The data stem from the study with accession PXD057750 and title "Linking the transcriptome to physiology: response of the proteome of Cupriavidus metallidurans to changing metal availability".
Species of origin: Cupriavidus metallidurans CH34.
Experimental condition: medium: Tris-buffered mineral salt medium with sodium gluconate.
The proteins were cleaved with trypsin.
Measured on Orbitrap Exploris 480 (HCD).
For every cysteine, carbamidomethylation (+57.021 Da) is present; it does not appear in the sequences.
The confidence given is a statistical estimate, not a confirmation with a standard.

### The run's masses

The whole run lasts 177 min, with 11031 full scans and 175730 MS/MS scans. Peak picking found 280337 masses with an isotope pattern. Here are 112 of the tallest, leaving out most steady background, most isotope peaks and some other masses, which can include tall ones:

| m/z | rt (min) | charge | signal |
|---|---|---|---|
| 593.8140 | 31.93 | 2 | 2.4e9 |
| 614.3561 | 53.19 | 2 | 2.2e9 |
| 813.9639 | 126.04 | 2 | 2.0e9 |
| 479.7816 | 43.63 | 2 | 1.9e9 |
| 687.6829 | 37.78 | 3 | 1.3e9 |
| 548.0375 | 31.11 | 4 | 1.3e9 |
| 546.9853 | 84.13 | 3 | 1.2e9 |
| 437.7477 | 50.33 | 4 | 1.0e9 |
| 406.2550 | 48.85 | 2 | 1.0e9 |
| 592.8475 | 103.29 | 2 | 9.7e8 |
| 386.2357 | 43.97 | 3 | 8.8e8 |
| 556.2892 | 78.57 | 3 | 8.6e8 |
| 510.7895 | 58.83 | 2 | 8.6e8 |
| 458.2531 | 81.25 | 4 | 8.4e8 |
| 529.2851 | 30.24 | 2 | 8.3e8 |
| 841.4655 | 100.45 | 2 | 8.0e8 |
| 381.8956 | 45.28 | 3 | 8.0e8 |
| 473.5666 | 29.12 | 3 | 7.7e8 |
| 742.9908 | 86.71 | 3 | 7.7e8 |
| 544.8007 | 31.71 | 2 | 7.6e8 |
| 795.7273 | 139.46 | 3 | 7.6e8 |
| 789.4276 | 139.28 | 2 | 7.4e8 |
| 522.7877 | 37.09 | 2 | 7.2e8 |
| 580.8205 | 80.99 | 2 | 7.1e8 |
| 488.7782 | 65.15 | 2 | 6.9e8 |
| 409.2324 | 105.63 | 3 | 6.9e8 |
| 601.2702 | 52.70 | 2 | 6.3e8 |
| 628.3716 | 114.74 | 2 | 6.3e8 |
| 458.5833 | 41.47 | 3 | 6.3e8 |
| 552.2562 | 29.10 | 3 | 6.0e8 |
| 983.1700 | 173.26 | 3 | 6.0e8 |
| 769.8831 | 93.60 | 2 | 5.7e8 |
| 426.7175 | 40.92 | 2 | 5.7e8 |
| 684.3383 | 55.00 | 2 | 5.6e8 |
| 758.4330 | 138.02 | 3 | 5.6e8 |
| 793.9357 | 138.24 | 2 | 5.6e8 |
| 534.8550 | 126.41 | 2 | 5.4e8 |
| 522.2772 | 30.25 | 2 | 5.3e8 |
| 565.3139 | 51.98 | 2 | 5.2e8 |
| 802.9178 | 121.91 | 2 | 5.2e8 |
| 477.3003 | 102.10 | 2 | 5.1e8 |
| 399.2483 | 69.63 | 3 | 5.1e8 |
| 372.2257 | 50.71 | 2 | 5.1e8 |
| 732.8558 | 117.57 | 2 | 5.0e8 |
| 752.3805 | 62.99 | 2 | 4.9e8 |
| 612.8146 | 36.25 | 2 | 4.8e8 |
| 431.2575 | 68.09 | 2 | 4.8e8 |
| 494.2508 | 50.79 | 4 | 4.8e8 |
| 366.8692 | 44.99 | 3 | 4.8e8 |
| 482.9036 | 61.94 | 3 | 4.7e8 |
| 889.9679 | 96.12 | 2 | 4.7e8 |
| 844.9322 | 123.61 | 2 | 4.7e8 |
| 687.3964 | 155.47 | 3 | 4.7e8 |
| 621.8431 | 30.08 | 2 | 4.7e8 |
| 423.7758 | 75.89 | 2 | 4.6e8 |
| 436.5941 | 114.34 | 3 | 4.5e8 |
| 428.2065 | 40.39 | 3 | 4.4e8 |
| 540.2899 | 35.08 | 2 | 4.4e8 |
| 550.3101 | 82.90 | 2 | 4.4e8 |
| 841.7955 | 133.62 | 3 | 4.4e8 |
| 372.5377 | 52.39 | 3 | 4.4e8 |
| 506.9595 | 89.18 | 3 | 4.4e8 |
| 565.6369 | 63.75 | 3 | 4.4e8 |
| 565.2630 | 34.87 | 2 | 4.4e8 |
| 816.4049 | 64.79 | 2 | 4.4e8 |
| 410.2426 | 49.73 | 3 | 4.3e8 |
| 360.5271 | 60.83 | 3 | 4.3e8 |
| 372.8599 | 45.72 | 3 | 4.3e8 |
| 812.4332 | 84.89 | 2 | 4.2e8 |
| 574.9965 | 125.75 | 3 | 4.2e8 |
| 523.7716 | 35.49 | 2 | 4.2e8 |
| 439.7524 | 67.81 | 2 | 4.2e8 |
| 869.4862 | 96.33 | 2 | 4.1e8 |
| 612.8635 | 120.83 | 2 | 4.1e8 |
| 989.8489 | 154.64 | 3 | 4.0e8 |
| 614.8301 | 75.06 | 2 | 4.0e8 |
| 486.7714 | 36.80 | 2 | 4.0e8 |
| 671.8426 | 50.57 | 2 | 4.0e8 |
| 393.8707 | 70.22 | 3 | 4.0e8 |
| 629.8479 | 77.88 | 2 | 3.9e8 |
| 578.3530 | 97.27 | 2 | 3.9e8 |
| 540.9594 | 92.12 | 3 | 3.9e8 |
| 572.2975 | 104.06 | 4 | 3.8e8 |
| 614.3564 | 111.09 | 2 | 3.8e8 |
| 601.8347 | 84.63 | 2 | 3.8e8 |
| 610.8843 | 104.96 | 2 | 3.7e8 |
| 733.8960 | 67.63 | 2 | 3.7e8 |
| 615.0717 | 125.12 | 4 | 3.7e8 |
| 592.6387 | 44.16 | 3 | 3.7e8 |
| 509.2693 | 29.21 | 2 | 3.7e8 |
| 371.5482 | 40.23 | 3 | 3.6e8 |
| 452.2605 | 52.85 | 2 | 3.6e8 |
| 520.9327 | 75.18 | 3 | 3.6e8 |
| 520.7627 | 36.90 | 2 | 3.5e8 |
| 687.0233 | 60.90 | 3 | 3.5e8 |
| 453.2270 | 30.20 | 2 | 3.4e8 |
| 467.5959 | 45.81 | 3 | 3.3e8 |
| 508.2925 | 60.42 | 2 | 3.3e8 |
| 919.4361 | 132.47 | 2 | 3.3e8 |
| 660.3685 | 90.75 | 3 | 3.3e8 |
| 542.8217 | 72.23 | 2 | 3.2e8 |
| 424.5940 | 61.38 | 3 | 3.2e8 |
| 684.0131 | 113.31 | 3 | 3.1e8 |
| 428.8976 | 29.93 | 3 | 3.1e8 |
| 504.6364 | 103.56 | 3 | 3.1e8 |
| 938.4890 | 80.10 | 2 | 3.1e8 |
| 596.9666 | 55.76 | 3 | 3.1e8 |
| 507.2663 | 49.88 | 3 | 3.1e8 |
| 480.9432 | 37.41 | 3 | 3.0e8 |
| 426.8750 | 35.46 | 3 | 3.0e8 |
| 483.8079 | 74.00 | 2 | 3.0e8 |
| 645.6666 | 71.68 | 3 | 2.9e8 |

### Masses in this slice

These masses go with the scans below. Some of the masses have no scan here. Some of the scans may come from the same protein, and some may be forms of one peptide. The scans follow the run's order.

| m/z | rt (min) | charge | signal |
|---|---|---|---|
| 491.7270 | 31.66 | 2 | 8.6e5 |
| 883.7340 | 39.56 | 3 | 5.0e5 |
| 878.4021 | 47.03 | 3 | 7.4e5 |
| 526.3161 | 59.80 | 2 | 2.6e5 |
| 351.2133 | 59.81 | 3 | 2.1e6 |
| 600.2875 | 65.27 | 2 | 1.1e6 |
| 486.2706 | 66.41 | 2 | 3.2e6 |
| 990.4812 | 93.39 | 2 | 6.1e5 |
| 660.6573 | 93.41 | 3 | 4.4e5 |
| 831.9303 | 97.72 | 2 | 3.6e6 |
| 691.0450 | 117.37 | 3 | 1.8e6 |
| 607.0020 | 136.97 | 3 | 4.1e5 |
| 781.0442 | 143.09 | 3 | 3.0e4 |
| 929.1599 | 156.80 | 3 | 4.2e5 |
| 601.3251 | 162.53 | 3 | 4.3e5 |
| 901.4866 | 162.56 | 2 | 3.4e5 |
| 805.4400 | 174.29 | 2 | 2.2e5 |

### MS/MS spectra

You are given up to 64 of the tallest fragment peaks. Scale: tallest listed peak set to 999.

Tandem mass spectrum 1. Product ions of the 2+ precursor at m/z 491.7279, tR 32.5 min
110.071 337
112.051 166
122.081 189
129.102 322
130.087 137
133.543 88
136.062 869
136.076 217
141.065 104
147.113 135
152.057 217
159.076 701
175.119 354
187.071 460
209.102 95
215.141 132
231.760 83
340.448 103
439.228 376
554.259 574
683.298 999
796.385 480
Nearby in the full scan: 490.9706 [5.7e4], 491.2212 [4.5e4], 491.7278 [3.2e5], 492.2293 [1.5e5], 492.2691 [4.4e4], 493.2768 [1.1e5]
ID: DALEDTYR
ID confidence: confident, 99%
From: Uncharacterized protein (Rmet_1714, Q1LMN1)
Identified fragments: imm. Y (136.076), a2 (159.076), y1 (175.119), b2 (187.071), y3 (439.228), y4 (554.259), y5 (683.298), y6 (796.385)

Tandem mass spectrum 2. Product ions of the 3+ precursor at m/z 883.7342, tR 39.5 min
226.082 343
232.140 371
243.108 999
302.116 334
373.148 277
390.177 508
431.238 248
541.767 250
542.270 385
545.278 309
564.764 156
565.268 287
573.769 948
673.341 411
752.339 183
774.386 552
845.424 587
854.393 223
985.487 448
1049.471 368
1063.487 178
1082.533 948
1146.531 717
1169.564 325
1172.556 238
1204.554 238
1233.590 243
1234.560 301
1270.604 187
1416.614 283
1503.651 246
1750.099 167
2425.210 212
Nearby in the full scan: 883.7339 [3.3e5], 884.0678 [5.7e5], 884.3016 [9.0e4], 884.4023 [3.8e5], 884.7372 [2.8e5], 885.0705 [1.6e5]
ID: NQFAAGAHGPNSYTSPGM(ox)ATQNAQGR
ID confidence: fairly confident, 90%
From: Uncharacterized protein (Rmet_1714, Q1LMN1)
Identified fragments: b2-NH3 (226.082), y2 (232.140), b2 (243.108), int(PGM(ox)) (302.116), b3-NH3 (373.148), b3 (390.177), y4 (431.238), y11-CH4SO++ (541.767), y5 (545.278), y11-H2O++ (564.764), y11++ (573.769), y6 (673.341), b15++ (752.339), y7 (774.386), y8 (845.424), b9 (854.393), y10-CH4SO (985.487), y10 (1049.471), y11-CH4SO (1082.533), y11 (1146.531), y12-CH4SO (1169.564), b14 (1416.614), b15 (1503.651)

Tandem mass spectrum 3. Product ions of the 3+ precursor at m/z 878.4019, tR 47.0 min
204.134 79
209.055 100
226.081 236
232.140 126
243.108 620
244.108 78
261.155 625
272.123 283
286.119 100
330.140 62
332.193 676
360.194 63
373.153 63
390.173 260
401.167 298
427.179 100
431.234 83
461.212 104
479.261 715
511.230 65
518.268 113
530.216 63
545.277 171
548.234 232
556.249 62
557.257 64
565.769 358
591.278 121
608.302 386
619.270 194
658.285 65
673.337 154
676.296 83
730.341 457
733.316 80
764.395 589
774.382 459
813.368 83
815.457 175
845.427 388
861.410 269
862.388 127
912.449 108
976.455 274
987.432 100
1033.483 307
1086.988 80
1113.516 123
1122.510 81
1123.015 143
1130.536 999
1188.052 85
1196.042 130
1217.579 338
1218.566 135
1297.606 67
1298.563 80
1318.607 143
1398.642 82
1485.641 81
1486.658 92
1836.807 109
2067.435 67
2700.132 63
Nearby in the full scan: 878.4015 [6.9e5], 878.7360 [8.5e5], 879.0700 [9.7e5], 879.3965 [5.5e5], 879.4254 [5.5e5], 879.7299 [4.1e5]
Against scan 2, this peptide measures about 16.00 Da lighter. The peaks in common include scan 2's b2, b3, y2, y4, y5, y6, y7 and y8. Shifted by that mass, divided by the ion's charge: scan 2's y10 to 1033.483, y11 to 1130.536, y11++ to 565.769.
ID: NQFAAGAHGPNSYTSPGMATQNAQGR
ID confidence: confident, 99%
From: Uncharacterized protein (Rmet_1714, Q1LMN1)
Identified fragments: b2-NH3 (226.081), y2 (232.140), b2 (243.108), int(PGM) (286.119), y3 (360.194), b3-NH3 (373.153), b3 (390.173), y4 (431.234), b4 (461.212), y5 (545.277), y11-NH3++ (557.257), y11++ (565.769), b13++ (658.285), y6 (673.337), y7 (774.382), y8 (845.427), y9 (976.455), y19++ (987.432), y10 (1033.483), y22++ (1086.988), y11-NH3 (1113.516), y23++ (1122.510), y23++ isotope (1123.015), y11 (1130.536), y24++ (1196.042), y12 (1217.579), b13-NH3 (1298.563), y13 (1318.607), b15-H2O (1485.641), b15-NH3 (1486.658), y18 (1836.807)

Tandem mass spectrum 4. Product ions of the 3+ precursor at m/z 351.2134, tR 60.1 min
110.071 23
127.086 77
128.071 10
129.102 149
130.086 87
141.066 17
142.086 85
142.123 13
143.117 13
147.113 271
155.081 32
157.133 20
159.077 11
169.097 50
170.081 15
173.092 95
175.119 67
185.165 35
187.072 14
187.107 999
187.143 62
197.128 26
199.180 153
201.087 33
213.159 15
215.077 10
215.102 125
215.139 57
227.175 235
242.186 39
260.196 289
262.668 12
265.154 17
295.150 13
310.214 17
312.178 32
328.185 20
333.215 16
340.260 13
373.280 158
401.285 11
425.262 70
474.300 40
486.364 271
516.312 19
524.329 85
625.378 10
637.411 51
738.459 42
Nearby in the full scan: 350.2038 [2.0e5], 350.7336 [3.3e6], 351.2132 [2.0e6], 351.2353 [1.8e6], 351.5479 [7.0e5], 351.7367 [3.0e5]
ID: AELTLVIHR
ID confidence: fairly confident, 90%
From: aconitate hydratase (acnA1, Q1LN08)
Identified fragments: imm. H (110.071), a2 (173.092), y1 (175.119), b2 (201.087), y4++ (262.668), y2-NH3 (295.150), y2 (312.178), y3 (425.262), y4 (524.329), y5 (637.411), y6 (738.459)

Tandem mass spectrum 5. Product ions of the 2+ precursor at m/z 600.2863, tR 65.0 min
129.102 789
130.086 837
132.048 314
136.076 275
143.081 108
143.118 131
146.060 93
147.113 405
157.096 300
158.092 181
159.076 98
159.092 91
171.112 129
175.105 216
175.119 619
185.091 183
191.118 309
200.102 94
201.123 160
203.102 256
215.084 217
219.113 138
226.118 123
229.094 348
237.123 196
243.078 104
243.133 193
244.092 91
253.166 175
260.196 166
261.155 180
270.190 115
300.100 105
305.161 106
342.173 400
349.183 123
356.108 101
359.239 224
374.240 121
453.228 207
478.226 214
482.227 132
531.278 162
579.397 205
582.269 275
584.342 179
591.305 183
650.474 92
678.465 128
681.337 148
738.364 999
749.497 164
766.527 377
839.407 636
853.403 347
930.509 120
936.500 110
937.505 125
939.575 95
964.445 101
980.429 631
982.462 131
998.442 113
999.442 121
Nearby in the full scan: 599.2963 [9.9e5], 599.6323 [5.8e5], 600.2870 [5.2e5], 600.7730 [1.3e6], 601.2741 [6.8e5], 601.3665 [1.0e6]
ID: FAQDFLESSR
ID confidence: confident, 99%
From: aconitate hydratase (acnA1, Q1LN08)
Identified fragments: y1-NH3 (158.092), y1 (175.119), a2 (191.118), b2 (219.113), y3 (349.183), y4 (478.226), y8-H2O++ (482.227), y5 (591.305), y7 (853.403)

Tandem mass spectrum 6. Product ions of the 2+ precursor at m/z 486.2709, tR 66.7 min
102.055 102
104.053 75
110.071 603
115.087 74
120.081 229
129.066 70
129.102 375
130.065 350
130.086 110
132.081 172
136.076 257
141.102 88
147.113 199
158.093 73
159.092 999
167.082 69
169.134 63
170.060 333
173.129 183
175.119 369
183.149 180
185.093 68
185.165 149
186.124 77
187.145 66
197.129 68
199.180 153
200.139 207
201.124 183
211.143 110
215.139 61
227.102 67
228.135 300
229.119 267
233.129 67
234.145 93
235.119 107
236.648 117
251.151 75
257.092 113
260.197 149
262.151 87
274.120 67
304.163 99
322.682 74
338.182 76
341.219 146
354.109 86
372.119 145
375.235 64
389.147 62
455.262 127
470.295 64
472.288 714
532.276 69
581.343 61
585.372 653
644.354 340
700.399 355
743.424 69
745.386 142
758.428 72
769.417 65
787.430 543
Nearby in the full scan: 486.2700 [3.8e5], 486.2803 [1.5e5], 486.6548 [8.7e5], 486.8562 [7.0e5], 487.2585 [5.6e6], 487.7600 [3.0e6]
ID: no peptide assigned
Part of the spectrum fits: WSDLPLSR/2 at m/z 487.26, with y1 (175.119), y2 (262.151), b2 (274.120), y3 (375.235), b3 (389.147), y4 (472.288), y5 (585.372), y6 (700.399), y7 (787.430)

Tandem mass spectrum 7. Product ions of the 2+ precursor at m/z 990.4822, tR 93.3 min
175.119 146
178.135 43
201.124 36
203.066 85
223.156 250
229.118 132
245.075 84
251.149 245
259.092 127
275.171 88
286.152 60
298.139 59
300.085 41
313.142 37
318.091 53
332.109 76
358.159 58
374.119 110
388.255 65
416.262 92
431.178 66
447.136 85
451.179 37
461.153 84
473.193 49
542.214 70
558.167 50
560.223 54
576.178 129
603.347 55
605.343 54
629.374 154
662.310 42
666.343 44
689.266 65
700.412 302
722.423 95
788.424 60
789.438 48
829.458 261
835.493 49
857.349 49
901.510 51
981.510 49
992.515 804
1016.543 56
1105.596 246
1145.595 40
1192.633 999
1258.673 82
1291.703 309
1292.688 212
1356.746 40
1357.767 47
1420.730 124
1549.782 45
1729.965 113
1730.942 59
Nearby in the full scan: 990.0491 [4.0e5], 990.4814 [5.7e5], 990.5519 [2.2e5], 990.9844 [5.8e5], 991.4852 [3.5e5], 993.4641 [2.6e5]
ID: LDSDEEVSIYEAGGVLQR
ID confidence: confident, 99%
From: aconitate hydratase (acnA1, Q1LN08)
Identified fragments: y1 (175.119), a2 (201.124), int(DS) (203.066), b2 (229.118), int(DE) (245.075), int(EE) (259.092), y2-NH3 (286.152), b3-H2O (298.139), int(DSD-H2O) (300.085), int(DSD) (318.091), int(SDE) (332.109), int(EEV) (358.159), int(DEE) (374.119), y3 (416.262), b4 (431.178), int(DSDE) (447.136), int(SDEE) (461.153), b5-H2O (542.214), b5 (560.223), y6 (629.374), b6 (689.266), y7 (700.412), y8 (829.458), b8-H2O (857.349), y9 (992.515), y10 (1105.596), y11 (1192.633), y12 (1291.703), y13 (1420.730), y14 (1549.782)

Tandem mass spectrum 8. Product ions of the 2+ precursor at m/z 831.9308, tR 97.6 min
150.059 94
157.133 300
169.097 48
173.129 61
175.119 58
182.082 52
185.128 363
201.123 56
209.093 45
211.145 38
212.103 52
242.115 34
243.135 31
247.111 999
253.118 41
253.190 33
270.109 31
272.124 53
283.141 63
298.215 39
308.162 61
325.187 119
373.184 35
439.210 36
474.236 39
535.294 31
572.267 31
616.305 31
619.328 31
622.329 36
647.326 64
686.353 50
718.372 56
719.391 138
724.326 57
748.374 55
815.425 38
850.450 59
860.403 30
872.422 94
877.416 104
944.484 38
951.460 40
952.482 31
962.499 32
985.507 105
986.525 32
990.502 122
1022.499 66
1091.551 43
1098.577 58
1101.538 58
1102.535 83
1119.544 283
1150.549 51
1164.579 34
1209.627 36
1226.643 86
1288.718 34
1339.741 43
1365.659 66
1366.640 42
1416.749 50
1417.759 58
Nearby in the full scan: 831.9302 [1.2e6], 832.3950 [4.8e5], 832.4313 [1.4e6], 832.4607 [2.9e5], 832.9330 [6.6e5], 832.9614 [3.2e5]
ID: unidentified

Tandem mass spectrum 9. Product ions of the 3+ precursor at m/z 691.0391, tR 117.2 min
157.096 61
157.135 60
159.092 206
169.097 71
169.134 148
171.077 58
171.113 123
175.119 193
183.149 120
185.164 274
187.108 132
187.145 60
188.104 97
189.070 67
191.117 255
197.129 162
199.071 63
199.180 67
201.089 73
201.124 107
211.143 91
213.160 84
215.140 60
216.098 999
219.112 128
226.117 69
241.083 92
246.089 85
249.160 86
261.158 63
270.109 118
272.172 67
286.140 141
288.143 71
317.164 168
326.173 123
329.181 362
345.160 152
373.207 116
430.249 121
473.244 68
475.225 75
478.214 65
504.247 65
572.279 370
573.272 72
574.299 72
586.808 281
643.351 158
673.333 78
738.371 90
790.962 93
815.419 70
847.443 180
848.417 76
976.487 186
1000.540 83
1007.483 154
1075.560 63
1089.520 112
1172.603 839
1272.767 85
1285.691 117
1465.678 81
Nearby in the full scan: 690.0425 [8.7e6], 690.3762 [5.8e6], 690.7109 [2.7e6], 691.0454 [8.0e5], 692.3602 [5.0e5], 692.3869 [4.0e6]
ID: TNLIGMGVLPVEFKPGENR
ID confidence: confident, 99%
From: aconitate hydratase (acnA1, Q1LN08)
Identified fragments: int(GV) (157.096), int(PV-CO) (169.134), int(IG) (171.113), y1 (175.119), int(LP-CO) (183.149), int(VL-CO) (185.164), a2 (188.104), int(GM) (189.070), int(PV) (197.129), b2-NH3 (199.071), y3-NH3++ (201.089), int(LP) (211.143), int(VL) (213.160), b2 (216.098), int(GMG) (246.089), int(PVE) (326.173), b3 (329.181), int(GMGV) (345.160), y4 (475.225), y5 (572.279), y10++ (586.808), y11++ (643.351), y15++ (815.419), y7 (847.443), y8 (976.487), y9 (1075.560), y10 (1172.603), y11 (1285.691)

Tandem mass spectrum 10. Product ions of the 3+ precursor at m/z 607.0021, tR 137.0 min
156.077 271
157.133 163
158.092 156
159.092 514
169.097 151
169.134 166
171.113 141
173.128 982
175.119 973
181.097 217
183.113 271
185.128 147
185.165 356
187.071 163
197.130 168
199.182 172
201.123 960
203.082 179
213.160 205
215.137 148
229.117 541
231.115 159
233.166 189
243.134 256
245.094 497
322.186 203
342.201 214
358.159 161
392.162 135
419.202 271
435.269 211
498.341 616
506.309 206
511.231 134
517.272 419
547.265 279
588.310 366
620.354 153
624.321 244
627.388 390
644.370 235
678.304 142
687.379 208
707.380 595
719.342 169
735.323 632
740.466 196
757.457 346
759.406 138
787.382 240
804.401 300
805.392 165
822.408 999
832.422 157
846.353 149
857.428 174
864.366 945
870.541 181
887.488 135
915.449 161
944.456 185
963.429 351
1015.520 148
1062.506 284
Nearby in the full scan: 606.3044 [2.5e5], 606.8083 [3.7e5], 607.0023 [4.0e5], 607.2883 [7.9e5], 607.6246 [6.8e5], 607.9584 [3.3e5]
ID: QVYHLYQFIEPLLR
ID confidence: fairly confident, 90%
From: Methyltransferase domain-containing protein (Rmet_0871, Q1LQ19)
Identified fragments: y1-NH3 (158.092), y1 (175.119), y7-H2O++ (435.269), y4 (498.341), b4-NH3 (511.231), b5-NH3 (624.321), y5 (627.388), y6 (740.466), b6-NH3 (787.382), b6 (804.401), b7-NH3 (915.449), b8-NH3 (1062.506)

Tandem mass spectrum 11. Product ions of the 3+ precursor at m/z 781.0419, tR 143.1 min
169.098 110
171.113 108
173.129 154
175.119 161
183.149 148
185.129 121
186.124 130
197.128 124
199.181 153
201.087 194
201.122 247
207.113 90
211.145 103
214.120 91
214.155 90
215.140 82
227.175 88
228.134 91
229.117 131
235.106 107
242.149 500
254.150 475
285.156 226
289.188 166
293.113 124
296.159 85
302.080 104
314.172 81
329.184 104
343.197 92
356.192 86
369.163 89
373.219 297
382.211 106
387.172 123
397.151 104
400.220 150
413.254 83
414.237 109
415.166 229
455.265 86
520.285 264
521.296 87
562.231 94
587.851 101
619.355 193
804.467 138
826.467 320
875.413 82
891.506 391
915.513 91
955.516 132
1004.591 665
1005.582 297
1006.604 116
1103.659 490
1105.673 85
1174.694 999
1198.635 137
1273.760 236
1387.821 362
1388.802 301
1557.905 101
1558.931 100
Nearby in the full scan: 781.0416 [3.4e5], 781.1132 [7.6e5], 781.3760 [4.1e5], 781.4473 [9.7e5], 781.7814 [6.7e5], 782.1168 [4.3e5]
ID: no reliable match

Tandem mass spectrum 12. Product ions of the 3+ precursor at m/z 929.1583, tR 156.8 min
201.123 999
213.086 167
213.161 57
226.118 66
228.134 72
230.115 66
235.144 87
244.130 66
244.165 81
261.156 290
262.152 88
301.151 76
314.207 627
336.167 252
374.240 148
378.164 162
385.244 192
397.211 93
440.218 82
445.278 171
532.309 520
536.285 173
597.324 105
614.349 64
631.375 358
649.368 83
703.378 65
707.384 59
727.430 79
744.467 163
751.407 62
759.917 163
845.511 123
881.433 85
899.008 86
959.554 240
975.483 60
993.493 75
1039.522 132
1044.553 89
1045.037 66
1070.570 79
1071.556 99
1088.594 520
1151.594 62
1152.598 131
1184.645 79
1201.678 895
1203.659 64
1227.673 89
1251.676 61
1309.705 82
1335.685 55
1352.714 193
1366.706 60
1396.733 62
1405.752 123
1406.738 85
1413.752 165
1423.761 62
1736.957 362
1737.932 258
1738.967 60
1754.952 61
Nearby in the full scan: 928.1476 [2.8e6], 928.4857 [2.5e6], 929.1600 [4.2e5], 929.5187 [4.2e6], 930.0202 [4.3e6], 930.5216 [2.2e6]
ID: GLLDSVLGGVLGQLGGGQHGEQAGGGLNPK
ID confidence: tentative, 60%
From: DUF937 domain-containing protein (Rmet_2984, Q1LJ19), if the peptide is right
Identified fragments: y2 (244.165), y19++ (881.433), y23++ (1044.553)

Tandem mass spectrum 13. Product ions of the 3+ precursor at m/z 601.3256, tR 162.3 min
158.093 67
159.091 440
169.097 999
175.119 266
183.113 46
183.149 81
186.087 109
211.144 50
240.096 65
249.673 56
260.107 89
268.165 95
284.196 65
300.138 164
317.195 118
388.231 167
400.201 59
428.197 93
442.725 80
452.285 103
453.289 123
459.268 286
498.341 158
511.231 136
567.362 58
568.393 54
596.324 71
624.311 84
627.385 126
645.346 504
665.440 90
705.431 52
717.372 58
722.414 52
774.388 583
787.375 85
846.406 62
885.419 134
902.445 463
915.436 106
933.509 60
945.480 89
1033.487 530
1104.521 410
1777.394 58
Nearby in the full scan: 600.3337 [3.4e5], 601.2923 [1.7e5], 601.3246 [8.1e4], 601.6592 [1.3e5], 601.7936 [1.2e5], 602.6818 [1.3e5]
Against scan 10, this peptide measures about 17.03 Da lighter. Shared peaks include that scan's y1, y4 and y5. Moved by the same mass: scan 10's b6 to 787.375.
ID: (pyro)-QVYHLYQFIEPLLR
ID confidence: fairly confident, 90%
From: Methyltransferase domain-containing protein (Rmet_0871, Q1LQ19)
Identified fragments: y1-NH3 (158.093), y1 (175.119), a2 (183.113), y4++ (249.673), y4 (498.341), b4 (511.231), b5 (624.311), y5 (627.385), b6 (787.375), b7 (915.436)

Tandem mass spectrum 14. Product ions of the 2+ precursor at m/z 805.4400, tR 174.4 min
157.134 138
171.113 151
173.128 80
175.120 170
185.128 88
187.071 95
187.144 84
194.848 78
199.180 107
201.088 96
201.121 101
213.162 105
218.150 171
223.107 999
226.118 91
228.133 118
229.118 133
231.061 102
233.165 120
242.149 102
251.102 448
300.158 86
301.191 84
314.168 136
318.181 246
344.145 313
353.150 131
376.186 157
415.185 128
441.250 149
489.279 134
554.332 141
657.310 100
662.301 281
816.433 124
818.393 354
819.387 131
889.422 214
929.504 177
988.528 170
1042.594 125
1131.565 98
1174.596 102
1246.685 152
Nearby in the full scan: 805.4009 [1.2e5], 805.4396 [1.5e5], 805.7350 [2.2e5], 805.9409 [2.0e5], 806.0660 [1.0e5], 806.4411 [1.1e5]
ID: SYLGFILFDLFFK
ID confidence: confident, 99%
From: Methyltransferase domain-containing protein (Rmet_0871, Q1LQ19)
Identified fragments: a2 (223.107), b2 (251.102), int(LGF) (318.181), int(LFD) (376.186), y3 (441.250), y4 (554.332), y6 (816.433), y7 (929.504), y8 (1042.594), y10 (1246.685)
Another precursor seems to contribute: DDLAELAVDELVELAGVGEEEAK/3 at m/z 805.40, with y2 (218.150), b2 (231.061), b3 (344.145), b6 (657.310), y6 (662.301), y8 (818.393), y9 (889.422)

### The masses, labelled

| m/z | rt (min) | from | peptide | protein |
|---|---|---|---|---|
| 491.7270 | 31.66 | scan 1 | DALEDTYR | Uncharacterized protein (Q1LMN1) |
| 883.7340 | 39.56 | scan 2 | NQFAAGAHGPNSYTSPGM(ox)ATQNAQGR | Uncharacterized protein (Q1LMN1) |
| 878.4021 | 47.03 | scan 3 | NQFAAGAHGPNSYTSPGMATQNAQGR | Uncharacterized protein (Q1LMN1) |
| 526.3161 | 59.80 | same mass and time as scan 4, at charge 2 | AELTLVIHR | acnA1 |
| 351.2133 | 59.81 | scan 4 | AELTLVIHR | acnA1 |
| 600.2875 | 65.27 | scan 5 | FAQDFLESSR | acnA1 |
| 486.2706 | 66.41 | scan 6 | no label | - |
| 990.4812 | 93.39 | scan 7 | LDSDEEVSIYEAGGVLQR | acnA1 |
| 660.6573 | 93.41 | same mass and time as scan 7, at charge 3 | LDSDEEVSIYEAGGVLQR | acnA1 |
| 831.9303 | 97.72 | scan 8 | no label | - |
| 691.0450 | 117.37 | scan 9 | TNLIGMGVLPVEFKPGENR | acnA1 |
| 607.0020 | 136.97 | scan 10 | QVYHLYQFIEPLLR | Methyltransferase domain-containing protein (Q1LQ19) |
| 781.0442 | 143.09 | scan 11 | no label | - |
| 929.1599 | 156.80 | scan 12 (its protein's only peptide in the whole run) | GLLDSVLGGVLGQLGGGQHGEQAGGGLNPK (uncertain) | DUF937 domain-containing protein (Q1LJ19), if the peptide is right (rests on one peptide) |
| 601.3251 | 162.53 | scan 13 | (pyro)-QVYHLYQFIEPLLR | Methyltransferase domain-containing protein (Q1LQ19) |
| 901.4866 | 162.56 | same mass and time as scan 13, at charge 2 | (pyro)-QVYHLYQFIEPLLR | Methyltransferase domain-containing protein (Q1LQ19) |
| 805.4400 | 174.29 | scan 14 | SYLGFILFDLFFK | Methyltransferase domain-containing protein (Q1LQ19) |

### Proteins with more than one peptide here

- Scans 1, 2 and 3: 2 peptides of Uncharacterized protein (Rmet_1714, Q1LMN1). These scans cover residues 92-117 and 129-136 of its 140 residues.
- Scans 4, 5, 7 and 9: 4 peptides of aconitate hydratase (acnA1, Q1LN08). These scans cover residues 774-792, 813-821 and 835-862 of its 865 residues.
- Scans 10, 13 and 14: 2 peptides of Methyltransferase domain-containing protein (Rmet_0871, Q1LQ19). These scans cover residues 47-60 and 79-91 of its 285 residues.